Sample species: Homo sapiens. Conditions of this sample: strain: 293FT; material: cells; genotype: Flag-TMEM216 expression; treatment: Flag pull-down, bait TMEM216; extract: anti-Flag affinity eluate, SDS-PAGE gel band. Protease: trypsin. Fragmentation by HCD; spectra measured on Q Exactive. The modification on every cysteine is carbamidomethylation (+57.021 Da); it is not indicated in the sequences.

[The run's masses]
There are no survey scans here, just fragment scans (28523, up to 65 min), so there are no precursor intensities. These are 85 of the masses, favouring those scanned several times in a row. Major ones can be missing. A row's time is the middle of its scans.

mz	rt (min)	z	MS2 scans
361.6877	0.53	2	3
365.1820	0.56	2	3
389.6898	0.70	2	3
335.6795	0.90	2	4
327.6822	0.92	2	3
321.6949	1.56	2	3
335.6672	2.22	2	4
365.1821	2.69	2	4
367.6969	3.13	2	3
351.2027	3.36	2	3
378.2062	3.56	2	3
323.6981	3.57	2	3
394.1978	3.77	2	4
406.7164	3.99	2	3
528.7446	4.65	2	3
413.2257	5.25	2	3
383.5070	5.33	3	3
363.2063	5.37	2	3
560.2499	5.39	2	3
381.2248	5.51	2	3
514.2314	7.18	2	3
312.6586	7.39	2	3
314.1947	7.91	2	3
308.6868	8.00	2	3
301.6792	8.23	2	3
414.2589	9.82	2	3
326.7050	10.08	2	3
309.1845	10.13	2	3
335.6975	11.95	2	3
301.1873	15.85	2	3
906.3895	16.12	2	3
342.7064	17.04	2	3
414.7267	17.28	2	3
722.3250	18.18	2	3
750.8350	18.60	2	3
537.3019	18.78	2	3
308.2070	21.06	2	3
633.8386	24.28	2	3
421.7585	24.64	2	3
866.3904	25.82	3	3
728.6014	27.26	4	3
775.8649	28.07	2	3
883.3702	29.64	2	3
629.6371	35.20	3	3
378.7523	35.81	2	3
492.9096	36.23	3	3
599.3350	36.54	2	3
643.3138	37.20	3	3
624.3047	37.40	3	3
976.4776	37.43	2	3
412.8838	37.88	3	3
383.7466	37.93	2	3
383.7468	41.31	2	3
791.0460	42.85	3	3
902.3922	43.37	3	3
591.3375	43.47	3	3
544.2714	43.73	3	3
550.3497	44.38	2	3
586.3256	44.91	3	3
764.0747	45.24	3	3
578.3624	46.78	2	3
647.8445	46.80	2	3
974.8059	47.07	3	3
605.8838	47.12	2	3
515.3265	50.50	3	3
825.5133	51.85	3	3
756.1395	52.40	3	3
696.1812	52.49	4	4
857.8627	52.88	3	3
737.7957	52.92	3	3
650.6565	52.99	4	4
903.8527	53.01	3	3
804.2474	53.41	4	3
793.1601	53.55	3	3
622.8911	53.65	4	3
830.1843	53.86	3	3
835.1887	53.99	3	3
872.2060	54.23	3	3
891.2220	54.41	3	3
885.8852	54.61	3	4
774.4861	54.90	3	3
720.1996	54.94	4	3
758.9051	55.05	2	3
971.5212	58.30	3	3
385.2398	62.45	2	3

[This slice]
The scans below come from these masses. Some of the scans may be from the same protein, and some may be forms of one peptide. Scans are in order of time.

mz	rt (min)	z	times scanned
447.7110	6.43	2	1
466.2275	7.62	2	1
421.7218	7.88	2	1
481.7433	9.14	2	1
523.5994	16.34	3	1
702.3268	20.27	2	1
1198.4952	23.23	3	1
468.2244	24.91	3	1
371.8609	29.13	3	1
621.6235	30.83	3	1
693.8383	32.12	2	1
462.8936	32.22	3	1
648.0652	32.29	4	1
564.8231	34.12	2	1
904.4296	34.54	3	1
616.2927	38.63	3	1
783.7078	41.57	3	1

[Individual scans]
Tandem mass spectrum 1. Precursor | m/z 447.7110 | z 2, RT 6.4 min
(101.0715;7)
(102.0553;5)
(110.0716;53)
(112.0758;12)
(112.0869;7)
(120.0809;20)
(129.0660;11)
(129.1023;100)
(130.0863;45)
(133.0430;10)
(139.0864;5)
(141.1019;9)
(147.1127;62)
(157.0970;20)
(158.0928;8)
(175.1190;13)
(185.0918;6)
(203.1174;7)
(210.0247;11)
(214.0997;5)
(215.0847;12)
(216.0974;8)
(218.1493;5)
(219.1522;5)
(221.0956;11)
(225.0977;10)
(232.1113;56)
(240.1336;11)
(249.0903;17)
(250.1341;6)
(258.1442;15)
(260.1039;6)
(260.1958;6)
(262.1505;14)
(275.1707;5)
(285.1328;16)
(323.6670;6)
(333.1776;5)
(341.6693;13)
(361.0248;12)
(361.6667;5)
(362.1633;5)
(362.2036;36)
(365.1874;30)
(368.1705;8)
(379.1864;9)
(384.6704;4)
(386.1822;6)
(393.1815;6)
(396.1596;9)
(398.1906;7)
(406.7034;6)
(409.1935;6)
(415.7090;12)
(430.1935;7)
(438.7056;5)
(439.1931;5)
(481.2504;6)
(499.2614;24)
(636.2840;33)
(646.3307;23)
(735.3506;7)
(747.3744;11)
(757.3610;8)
Peak annotations: {"imm(Q)": 101.0715, "imm(H)": 110.0716, "imm(F)": 120.0809, "y1-H2O+": 129.1023, "y1-NH3+": 130.0863, "y1+": 147.1127, "b2-CH4SO+": 185.0918, "int(SQ)": 216.0974, "a2+": 221.0956, "int(HS)": 225.0977, "b2+": 249.0903, "y4++": 250.1341, "y2-NH3+": 258.1442, "y2+": 275.1707, "int(FH)": 285.1328, "y5++": 323.6670, "y3+": 362.2036, "y6-H2O++": 365.1874, "int(TFH-H2O)": 368.1705, "int(TFH)": 386.1822, "b3+": 396.1596, "precursor-CH4SO++": 415.7090, "precursor-H2O++": 438.7056, "precursor-NH3++": 439.1931, "y4-H2O+": 481.2504, "y4+": 499.2614, "y5+": 646.3307, "y6+": 747.3744}
Putative peptide: M[Oxidation]TFHSQK [almost certain, 99%]

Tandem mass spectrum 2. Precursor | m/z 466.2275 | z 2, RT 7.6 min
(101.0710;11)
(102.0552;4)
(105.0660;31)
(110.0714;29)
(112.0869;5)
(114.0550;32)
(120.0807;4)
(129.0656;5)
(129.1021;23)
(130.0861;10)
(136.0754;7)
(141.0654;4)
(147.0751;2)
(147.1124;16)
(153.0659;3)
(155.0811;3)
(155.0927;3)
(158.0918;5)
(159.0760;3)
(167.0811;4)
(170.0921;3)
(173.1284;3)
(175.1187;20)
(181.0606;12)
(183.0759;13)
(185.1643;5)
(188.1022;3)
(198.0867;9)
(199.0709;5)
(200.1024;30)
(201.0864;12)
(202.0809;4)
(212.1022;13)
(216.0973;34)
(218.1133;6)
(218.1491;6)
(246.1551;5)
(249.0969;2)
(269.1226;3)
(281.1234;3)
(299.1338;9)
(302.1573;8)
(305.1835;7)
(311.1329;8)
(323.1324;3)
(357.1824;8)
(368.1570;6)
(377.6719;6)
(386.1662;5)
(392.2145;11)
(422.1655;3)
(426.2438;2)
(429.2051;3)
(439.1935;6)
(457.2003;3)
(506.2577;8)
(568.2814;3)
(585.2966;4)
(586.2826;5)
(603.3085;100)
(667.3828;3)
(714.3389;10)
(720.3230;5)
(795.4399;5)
Peak annotations: {"imm(Q)": 101.0710, "b1+": 114.0550, "y1-H2O+": 129.1021, "y1-NH3+": 130.0861, "int(SA-H2O)": 141.0654, "y1+": 147.1124, "int(SA)": 159.0760, "b2-H2O+": 183.0759, "int(SQ-CO)": 188.1022, "int(SQ-H2O)": 198.0867, "b2+": 201.0864, "int(NS)": 202.0809, "int(PN)": 212.1022, "int(SQ)": 216.0973, "y2+": 218.1491, "int(PNS-H2O)": 281.1234, "int(PNS)": 299.1338, "y6++": 302.1573, "y3+": 305.1835, "b3-H2O+": 311.1329, "y7-H2O++": 357.1824, "int(PNSS)": 386.1662, "y4+": 392.2145, "int(PNSSA)": 457.2003, "y5+": 506.2577, "y6-H2O+": 585.2966, "y6-NH3+": 586.2826, "y6+": 603.3085, "y7-NH3+": 714.3389}
Putative peptide: [Acetyl]-ASQPNSSAK [almost certain, 99%]

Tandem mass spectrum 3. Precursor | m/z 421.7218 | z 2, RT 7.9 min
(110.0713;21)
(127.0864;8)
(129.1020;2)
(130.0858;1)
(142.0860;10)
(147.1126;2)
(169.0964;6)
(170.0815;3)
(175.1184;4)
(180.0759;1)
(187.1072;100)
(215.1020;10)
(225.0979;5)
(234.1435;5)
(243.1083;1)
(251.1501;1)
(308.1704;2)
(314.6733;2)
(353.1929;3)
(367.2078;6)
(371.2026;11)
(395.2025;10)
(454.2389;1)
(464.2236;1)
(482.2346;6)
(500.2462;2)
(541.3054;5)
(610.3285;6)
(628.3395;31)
Peak annotations: {"imm(H)": 110.0713, "y1-H2O+": 129.1020, "y1-NH3+": 130.0858, "y1+": 147.1126, "a2+": 187.1072, "b2+": 215.1020, "int(HS)": 225.0979, "y2+": 234.1435, "int(LH)": 251.1501, "int(GLH)": 308.1704, "y6++": 314.6733, "y3-H2O+": 353.1929, "y3+": 371.2026, "int(SGLH)": 395.2025, "y5+": 541.3054, "y6-H2O+": 610.3285, "y6+": 628.3395}
Putative peptide: DVSGLHSK [almost certain, 99%]

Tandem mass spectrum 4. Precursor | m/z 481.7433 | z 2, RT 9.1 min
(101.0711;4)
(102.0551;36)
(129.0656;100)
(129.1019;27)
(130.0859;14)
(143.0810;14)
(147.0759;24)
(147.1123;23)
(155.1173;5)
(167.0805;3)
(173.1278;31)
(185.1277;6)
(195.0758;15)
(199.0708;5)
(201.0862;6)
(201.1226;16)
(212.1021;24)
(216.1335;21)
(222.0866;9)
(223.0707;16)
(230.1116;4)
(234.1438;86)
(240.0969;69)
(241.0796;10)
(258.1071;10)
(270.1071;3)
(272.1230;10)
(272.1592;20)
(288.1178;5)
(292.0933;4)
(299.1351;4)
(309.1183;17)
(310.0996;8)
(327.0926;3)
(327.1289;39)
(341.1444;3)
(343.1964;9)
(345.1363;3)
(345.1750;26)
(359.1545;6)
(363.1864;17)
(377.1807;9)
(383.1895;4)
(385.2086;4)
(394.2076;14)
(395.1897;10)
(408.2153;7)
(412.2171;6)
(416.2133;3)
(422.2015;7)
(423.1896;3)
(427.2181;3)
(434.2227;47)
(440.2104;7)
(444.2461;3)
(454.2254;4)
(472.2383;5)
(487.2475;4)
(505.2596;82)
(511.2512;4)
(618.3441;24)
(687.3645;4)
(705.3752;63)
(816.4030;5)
Peak annotations: {"imm(Q)": 101.0711, "a1+": 102.0551, "y1-H2O+": 129.1019, "y1-NH3+": 130.0859, "int(AA)": 143.0810, "y1+": 147.1123, "int(SL-CO)": 173.1278, "int(LA)": 185.1277, "int(AE)": 201.0862, "int(SL)": 201.1226, "y2-H2O+": 216.1335, "a2+": 230.1116, "y2+": 234.1438, "b2-H2O+": 240.0969, "b2-NH3+": 241.0796, "b2+": 258.1071, "int(AES-H2O)": 270.1071, "int(AAE)": 272.1230, "int(SLA)": 272.1592, "int(AES)": 288.1178, "b3-H2O+": 327.1289, "int(SLAA)": 343.1964, "b3+": 345.1363, "y3-H2O+": 345.1750, "int(AAES)": 359.1545, "y3+": 363.1864, "int(LAAE)": 385.2086, "y8-H2O++": 408.2153, "y4-H2O+": 416.2133, "y4+": 434.2227, "b4-H2O+": 440.2104, "y5-H2O+": 487.2475, "y5+": 505.2596, "b5-H2O+": 511.2512, "y6+": 618.3441, "y7-H2O+": 687.3645, "y7+": 705.3752, "y8-NH3+": 816.4030}
Putative peptide: EQSLAAESK [almost certain, 99%]

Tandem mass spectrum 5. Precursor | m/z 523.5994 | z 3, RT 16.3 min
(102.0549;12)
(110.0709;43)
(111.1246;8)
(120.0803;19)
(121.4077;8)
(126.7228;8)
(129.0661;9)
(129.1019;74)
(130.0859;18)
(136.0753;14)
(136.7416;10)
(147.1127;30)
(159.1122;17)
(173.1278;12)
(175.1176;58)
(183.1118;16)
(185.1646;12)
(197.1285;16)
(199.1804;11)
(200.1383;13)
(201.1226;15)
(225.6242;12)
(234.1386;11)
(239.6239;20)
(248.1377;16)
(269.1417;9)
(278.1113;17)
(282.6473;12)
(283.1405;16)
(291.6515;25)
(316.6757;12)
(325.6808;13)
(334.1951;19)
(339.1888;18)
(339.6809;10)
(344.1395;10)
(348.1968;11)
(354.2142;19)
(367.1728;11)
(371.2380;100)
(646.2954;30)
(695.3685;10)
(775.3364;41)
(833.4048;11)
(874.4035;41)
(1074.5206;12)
Peak annotations: {"imm(E)": 102.0549, "imm(H)": 110.0709, "int(SI-CO)": 173.1278, "y1+": 175.1176, "b2-NH3+": 183.1118, "int(PV)": 197.1285, "b2+": 200.1383, "int(SI)": 201.1226, "b5-NH3++": 239.6239, "b5++": 248.1377, "b6-H2O++": 282.6473, "b6-NH3++": 283.1405, "b6++": 291.6515, "b7-H2O++": 339.1888, "b7-NH3++": 339.6809, "b7++": 348.1968, "y3-NH3+": 354.2142, "int(ASAH)": 367.1728, "y3+": 371.2380, "y5+": 646.2954, "y6+": 775.3364, "y7+": 874.4035, "y9+": 1074.5206}
Putative peptide: KASAHSIVECDPVR [almost certain, 99%]

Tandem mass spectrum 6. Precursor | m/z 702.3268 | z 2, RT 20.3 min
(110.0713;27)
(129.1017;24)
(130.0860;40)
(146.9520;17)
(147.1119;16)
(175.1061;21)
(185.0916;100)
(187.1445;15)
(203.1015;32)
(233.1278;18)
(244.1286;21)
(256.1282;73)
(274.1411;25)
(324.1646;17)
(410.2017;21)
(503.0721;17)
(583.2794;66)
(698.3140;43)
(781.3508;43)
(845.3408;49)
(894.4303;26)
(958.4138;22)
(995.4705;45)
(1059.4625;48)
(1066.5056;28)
Peak annotations: {"a2+": 175.1061, "b2-H2O+": 185.0916, "b2+": 203.1015, "int(TAA)": 244.1286, "b3-H2O+": 256.1282, "b3+": 274.1411, "y5+": 583.2794, "y6+": 698.3140, "y7+": 845.3408, "y8-CH4SO+": 894.4303, "y8+": 958.4138, "y9-CH4SO+": 995.4705, "y9+": 1059.4625, "y10-CH4SO+": 1066.5056}
Putative peptide: TTAATLM[Oxidation]N[Deamidated]AYSSR [almost certain, 99%]

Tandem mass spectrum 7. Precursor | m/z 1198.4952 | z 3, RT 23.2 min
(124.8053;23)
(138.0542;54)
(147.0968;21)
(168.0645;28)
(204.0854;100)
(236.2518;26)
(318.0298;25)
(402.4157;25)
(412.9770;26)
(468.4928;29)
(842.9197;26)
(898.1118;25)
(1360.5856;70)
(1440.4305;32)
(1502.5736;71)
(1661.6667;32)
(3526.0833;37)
Peak annotations: none made
Putative peptide: no peptide assigned

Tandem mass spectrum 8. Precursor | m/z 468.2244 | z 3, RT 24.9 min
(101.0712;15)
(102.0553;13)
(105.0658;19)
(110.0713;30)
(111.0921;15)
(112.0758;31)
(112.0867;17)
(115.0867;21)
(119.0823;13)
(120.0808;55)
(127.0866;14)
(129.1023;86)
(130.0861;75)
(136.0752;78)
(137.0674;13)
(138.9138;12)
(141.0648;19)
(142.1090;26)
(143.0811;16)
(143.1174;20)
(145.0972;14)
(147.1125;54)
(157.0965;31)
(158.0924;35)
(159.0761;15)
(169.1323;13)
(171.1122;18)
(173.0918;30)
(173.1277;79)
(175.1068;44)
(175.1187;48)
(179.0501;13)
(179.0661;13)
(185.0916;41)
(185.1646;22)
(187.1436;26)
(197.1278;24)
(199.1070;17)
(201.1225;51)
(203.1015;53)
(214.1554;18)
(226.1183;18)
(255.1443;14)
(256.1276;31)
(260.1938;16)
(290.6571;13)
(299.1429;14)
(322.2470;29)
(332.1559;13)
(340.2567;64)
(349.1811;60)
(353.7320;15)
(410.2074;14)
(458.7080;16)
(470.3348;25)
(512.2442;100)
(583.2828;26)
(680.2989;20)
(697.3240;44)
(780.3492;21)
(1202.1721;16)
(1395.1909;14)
Against scan 6, the neutral mass is about 0.99 Da lighter. Recurring here: that scan's b2+ and y5+. Shifted by that mass: that scan's y6+ to 697.3240.
Peak annotations: {"imm(R-NH3)": 112.0867, "imm(Y)": 136.0752, "y1-NH3+": 158.0924, "a2+": 175.1068, "y1+": 175.1187, "b2-H2O+": 185.0916, "b2+": 203.1015, "b3-H2O+": 256.1276, "y3-NH3+": 332.1559, "y3+": 349.1811, "y4+": 512.2442, "y5+": 583.2828, "y6-NH3+": 680.2989, "y6+": 697.3240}
Putative peptide: TTAATLM[Oxidation]NAYSSR [almost certain, 99%]

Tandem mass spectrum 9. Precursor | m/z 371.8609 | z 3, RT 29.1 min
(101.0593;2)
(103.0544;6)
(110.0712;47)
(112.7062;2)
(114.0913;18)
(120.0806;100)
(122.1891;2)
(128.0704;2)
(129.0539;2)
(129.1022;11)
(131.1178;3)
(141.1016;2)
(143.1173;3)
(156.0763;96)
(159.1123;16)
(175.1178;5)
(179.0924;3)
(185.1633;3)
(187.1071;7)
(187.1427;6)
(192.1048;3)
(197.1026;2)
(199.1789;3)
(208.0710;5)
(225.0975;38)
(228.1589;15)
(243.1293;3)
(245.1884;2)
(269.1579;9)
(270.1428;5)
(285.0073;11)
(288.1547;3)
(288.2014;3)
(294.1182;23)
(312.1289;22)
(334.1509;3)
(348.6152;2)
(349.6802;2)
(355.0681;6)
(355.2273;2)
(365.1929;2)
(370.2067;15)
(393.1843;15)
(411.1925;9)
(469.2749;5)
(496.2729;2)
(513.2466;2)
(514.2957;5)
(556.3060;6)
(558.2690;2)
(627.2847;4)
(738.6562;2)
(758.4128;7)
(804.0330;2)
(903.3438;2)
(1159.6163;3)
Peak annotations: {"imm(H)": 110.0712, "imm(F)": 120.0806, "y1+": 156.0763, "int(SV-CO)": 159.1123, "int(SV)": 187.1071, "a2+": 197.1026, "b2+": 225.0975, "y2+": 269.1579, "int(SVT-H2O)": 270.1428, "int(SVT)": 288.1547, "b3-H2O+": 294.1182, "b3+": 312.1289, "y3+": 370.2067, "b4-H2O+": 393.1843, "b4+": 411.1925, "y4+": 469.2749, "y5+": 556.3060, "b5+": 558.2690, "b6-H2O+": 627.2847}
Putative peptide: SHSVFSVTIH [almost certain, 99%]

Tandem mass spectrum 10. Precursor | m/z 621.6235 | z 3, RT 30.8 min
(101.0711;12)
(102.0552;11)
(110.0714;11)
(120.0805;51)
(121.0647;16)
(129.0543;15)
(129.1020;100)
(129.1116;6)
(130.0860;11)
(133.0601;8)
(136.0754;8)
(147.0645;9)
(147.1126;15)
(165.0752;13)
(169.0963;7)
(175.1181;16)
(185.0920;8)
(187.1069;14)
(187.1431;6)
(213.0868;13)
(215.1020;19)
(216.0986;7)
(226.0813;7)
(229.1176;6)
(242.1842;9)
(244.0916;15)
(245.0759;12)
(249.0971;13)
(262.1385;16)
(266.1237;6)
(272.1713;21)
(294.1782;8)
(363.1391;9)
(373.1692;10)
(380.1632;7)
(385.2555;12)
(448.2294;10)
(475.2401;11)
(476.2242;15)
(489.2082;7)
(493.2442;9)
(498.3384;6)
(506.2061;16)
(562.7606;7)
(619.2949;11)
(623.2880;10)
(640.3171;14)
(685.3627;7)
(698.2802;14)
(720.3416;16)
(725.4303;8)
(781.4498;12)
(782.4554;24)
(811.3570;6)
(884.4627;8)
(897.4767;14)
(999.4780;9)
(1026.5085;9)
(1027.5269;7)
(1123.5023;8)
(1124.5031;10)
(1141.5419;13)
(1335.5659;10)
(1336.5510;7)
Peak annotations: {"a1+": 101.0711, "imm(E)": 102.0552, "imm(H)": 110.0714, "imm(F)": 120.0805, "y1-H2O+": 129.1020, "y1-NH3+": 130.0860, "y1+": 147.1126, "b2-NH3+": 249.0971, "y2+": 262.1385, "b2+": 266.1237, "b3-NH3+": 363.1391, "y3-H2O+": 373.1692, "b3+": 380.1632, "b4-H2O+": 475.2401, "b4-NH3+": 476.2242, "y8-H2O++": 489.2082, "b4+": 493.2442, "y4+": 506.2061, "y5+": 619.2949, "b5-NH3+": 623.2880, "b5+": 640.3171, "y6+": 720.3416}
Putative peptide: QHNIFLDQM[Oxidation]TIDEDK [almost certain, 99%]

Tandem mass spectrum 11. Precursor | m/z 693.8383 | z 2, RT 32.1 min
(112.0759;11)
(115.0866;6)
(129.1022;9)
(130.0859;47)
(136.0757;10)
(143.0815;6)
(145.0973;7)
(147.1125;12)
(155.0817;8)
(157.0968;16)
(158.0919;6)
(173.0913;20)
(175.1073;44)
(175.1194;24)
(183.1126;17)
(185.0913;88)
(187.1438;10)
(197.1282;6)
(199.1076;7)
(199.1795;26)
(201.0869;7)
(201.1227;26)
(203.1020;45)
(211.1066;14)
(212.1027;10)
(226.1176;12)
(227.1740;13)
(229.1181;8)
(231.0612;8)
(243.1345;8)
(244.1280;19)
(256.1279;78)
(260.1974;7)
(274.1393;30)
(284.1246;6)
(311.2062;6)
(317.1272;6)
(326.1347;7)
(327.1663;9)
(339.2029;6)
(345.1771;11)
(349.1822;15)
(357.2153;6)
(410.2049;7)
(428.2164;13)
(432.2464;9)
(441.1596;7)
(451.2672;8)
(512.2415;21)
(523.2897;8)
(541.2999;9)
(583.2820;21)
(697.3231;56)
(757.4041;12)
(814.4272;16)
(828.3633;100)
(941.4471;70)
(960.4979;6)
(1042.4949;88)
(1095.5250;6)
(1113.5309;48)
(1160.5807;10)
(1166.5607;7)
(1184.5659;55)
Relative to scan 8, the neutral mass is about 15.99 Da lighter. Shared peaks include scan 8's b2+, y1+, y3+, y4+, y5+ and y6+.
Peak annotations: {"int(AA-CO)": 115.0866, "imm(Y)": 136.0757, "int(AA)": 143.0815, "int(TA-CO)": 145.0973, "int(TA-H2O)": 155.0817, "y1-NH3+": 158.0919, "int(TA)": 173.0913, "a2+": 175.1073, "y1+": 175.1194, "b2-H2O+": 185.0913, "b2+": 203.1020, "int(TAA-H2O)": 226.1176, "int(TAA)": 244.1280, "b3-H2O+": 256.1279, "b3+": 274.1393, "int(MNA)": 317.1272, "b4-H2O+": 327.1663, "b4+": 345.1771, "y3+": 349.1822, "b5-H2O+": 428.2164, "y4+": 512.2415, "b6-H2O+": 541.2999, "y5+": 583.2820, "y6+": 697.3231, "y7+": 828.3633, "y8+": 941.4471, "y9+": 1042.4949, "y10-H2O+": 1095.5250, "y10+": 1113.5309, "y11-H2O+": 1166.5607, "y11+": 1184.5659}
Putative peptide: TTAATLMNAYSSR [almost certain, 99%]

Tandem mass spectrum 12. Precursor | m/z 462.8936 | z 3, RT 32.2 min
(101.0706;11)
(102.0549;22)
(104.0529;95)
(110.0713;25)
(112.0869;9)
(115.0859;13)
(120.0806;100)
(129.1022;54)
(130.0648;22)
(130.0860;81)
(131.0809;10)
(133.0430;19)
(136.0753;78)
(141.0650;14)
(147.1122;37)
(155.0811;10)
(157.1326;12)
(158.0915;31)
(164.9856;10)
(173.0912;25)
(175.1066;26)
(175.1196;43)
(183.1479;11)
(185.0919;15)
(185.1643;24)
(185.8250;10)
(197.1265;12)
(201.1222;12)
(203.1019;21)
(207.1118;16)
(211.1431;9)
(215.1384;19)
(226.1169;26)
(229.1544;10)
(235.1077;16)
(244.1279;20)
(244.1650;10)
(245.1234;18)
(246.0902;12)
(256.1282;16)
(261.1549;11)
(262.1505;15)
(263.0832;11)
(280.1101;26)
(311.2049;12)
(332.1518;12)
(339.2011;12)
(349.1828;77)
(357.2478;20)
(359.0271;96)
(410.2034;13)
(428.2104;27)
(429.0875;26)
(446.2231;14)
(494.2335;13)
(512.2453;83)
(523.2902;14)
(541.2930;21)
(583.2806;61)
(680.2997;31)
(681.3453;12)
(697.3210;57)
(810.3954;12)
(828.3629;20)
The same neutral mass as scan 11, in a different charge state and at about the same time. Recurring here: scan 11's b2+, y1+, y3+, y4+, y5+, y6+ and y7+.
Peak annotations: {"imm(M)": 104.0529, "imm(R-NH3)": 112.0869, "imm(Y)": 136.0753, "int(TA-H2O)": 155.0811, "y1-NH3+": 158.0915, "int(TA)": 173.0912, "a2+": 175.1066, "y1+": 175.1196, "b2-H2O+": 185.0919, "int(TL-H2O)": 197.1265, "b2+": 203.1019, "int(AY-CO)": 207.1118, "int(TL)": 215.1384, "int(TAA-H2O)": 226.1169, "int(AY)": 235.1077, "int(TAA)": 244.1279, "y2-NH3+": 245.1234, "int(MN)": 246.0902, "b3-H2O+": 256.1282, "y2+": 262.1505, "y3-NH3+": 332.1518, "y3+": 349.1828, "b5-H2O+": 428.2104, "b5+": 446.2231, "y4-H2O+": 494.2335, "y4+": 512.2453, "b6-H2O+": 541.2930, "y5+": 583.2806, "y6-NH3+": 680.2997, "y6+": 697.3210, "y7+": 828.3629}
Putative peptide: TTAATLMNAYSSR [almost certain, 99%]

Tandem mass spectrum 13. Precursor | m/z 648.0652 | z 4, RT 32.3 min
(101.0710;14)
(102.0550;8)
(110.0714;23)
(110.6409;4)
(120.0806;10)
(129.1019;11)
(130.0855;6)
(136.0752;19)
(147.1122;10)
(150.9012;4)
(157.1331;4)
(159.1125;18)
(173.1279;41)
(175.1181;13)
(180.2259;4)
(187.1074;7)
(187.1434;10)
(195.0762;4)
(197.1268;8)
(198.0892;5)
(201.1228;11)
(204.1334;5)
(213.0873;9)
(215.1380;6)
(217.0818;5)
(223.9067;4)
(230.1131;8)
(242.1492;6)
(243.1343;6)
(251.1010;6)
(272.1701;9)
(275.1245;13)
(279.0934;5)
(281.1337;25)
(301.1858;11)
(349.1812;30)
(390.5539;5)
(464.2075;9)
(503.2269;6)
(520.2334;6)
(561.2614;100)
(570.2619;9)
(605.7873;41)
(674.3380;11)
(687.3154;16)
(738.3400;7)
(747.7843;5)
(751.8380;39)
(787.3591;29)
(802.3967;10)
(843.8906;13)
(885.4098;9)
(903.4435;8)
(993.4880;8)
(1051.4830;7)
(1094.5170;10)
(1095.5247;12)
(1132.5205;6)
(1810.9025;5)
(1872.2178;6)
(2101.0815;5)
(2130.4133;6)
Peak annotations: {"imm(Q)": 101.0710, "imm(E)": 102.0550, "imm(H)": 110.0714, "imm(Y)": 136.0752, "y1+": 175.1181, "int(LT-CO)": 187.1434, "int(LT-H2O)": 197.1268, "int(PD)": 213.0873, "int(LT)": 215.1380, "int(TQ)": 230.1131, "int(QI)": 242.1492, "b2+": 275.1245, "y5++": 281.1337, "y3+": 349.1812, "y4+": 464.2075, "b4+": 503.2269, "y5+": 561.2614, "b10++": 570.2619, "b11++": 605.7873, "y6+": 674.3380, "b12++": 687.3154, "b13++": 751.8380, "b14++": 787.3591, "y7+": 802.3967, "b15++": 843.8906, "b16-H2O++": 885.4098, "y8+": 903.4435}
Putative peptide: HHLDLGHNSQAYEALTQIPDSSR [almost certain, 99%]

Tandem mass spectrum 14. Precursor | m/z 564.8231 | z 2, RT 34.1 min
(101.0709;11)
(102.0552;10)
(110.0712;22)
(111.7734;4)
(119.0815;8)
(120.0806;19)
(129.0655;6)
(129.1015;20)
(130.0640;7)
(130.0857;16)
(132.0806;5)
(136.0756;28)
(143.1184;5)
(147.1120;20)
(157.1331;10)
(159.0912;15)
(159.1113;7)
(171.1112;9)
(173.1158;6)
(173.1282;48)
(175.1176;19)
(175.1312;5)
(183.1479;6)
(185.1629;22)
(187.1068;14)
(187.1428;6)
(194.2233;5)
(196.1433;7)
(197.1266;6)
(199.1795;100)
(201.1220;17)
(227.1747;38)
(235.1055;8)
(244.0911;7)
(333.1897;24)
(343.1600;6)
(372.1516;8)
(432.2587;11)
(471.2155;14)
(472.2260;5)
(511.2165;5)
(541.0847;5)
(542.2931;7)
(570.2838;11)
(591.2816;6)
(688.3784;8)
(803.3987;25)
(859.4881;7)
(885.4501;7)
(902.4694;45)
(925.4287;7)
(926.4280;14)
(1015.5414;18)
Peak annotations: {"imm(Q)": 101.0709, "y1-H2O+": 129.1015, "y1-NH3+": 130.0857, "y1+": 147.1120, "imm(W)": 159.0912, "a2+": 199.1795, "b2+": 227.1747, "int(DQ)": 244.0911, "y2+": 333.1897, "int(VDQ)": 343.1600, "int(DQQ)": 372.1516, "y3+": 432.2587, "int(VDQQ)": 471.2155, "y5+": 688.3784, "y6+": 803.3987, "y7-NH3+": 885.4501, "y7+": 902.4694, "y8+": 1015.5414}
Putative peptide: ILVDQQVWK [almost certain, 99%]

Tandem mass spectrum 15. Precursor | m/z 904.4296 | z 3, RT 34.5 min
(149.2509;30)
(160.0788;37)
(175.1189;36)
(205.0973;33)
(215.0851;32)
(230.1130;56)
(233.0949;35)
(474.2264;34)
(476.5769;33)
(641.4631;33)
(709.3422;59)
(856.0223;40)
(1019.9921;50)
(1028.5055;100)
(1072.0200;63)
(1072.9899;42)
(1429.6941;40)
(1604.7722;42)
Peak annotations: none made
Putative peptide: unknown

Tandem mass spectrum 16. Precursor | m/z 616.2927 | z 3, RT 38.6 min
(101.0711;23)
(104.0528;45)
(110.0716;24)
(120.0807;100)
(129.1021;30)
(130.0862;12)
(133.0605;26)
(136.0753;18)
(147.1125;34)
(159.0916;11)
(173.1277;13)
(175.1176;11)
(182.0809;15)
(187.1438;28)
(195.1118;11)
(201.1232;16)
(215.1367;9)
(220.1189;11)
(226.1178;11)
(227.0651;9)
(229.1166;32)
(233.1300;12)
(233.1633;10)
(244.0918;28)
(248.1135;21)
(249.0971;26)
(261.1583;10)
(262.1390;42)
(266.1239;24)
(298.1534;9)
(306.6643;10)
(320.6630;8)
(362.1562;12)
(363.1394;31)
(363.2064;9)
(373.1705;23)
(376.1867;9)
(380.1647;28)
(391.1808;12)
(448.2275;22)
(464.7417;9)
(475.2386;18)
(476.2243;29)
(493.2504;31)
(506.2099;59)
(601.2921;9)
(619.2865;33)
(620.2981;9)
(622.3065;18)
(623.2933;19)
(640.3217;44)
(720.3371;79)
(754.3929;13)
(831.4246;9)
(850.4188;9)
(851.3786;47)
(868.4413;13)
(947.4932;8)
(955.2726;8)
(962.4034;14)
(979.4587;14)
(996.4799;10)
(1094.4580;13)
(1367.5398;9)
Relative to scan 10, the neutral mass is about 15.99 Da lighter. Shared peaks include that scan's b3+, b4+, b5+, y1+, y2+, y4+, y5+ and y6+.
Peak annotations: {"a1+": 101.0711, "imm(M)": 104.0528, "imm(H)": 110.0716, "imm(F)": 120.0807, "y1-H2O+": 129.1021, "y1-NH3+": 130.0862, "y1+": 147.1125, "int(TI-CO)": 187.1438, "int(LD-CO)": 201.1232, "int(TI)": 215.1367, "int(LD)": 229.1166, "int(IF-CO)": 233.1633, "int(DQ)": 244.0918, "b2-H2O+": 248.1135, "b2-NH3+": 249.0971, "int(IF)": 261.1583, "y2+": 262.1390, "b2+": 266.1239, "b5++": 320.6630, "b3-H2O+": 362.1562, "b3-NH3+": 363.1394, "y3-H2O+": 373.1705, "int(FLD)": 376.1867, "b3+": 380.1647, "y3+": 391.1808, "b4-H2O+": 475.2386, "b4-NH3+": 476.2243, "b4+": 493.2504, "y4+": 506.2099, "y5-H2O+": 601.2921, "y5+": 619.2865, "b5-H2O+": 622.3065, "b5-NH3+": 623.2933, "b5+": 640.3217, "y6+": 720.3371, "b7-H2O+": 850.4188, "y7+": 851.3786, "b7+": 868.4413, "y8-NH3+": 962.4034, "b8+": 996.4799, "y9+": 1094.4580}
Putative peptide: QHNIFLDQMTIDEDK [almost certain, 99%]

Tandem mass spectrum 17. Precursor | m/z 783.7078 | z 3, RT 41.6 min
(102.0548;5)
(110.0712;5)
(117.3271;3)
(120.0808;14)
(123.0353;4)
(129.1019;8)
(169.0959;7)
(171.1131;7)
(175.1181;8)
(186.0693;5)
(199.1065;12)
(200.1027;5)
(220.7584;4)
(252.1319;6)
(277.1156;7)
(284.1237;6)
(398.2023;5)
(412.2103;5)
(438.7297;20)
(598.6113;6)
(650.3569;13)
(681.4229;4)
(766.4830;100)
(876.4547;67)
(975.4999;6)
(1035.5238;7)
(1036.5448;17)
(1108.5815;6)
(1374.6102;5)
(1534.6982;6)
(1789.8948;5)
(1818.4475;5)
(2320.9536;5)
Peak annotations: {"imm(E)": 102.0548, "imm(F)": 120.0808, "int(PA)": 169.0959, "a2+": 171.1131, "y1+": 175.1181, "b2+": 199.1065, "int(AQ)": 200.1027, "b3-H2O+": 252.1319, "int(FE)": 277.1156, "int(PAD)": 284.1237, "b4+": 398.2023, "y7++": 438.7297, "y5+": 650.3569, "y7+": 876.4547}
Putative peptide: TPAQECKPADFEVPETFLNR [highly likely, 90%]

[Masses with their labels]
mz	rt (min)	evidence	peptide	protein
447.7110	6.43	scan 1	M[Oxidation]TFHSQK	KIF11
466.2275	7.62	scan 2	[Acetyl]-ASQPNSSAK	KIF11
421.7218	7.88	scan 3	DVSGLHSK	KIF11
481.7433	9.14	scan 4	EQSLAAESK	KIF11
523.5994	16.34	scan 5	KASAHSIVECDPVR	KIF11
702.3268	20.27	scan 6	TTAATLM[Oxidation]N[Deamidated]AYSSR	KIF11
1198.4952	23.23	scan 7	unknown	-
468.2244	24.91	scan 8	TTAATLM[Oxidation]NAYSSR	KIF11
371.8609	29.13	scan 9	SHSVFSVTIH	KIF11
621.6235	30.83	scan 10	QHNIFLDQM[Oxidation]TIDEDK	KIF11
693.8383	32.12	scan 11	TTAATLMNAYSSR	KIF11
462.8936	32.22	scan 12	TTAATLMNAYSSR	KIF11
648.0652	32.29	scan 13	HHLDLGHNSQAYEALTQIPDSSR	NUP160
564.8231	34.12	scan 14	ILVDQQVWK	FASTKD2
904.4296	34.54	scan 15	unknown	-
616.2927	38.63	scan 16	QHNIFLDQMTIDEDK	KIF11
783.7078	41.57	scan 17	TPAQECKPADFEVPETFLNR	NOP9

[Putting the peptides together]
- Scans 1, 2, 3, 4, 5, 6, 8, 9, 10, 11, 12 and 16: 8 peptides of Kinesin-like protein KIF11 (KIF11, P52732). These scans cover residues 2-10, 34-47, 222-244, 509-516, 610-618, 765-771 and 876-890 of its 1056 residues.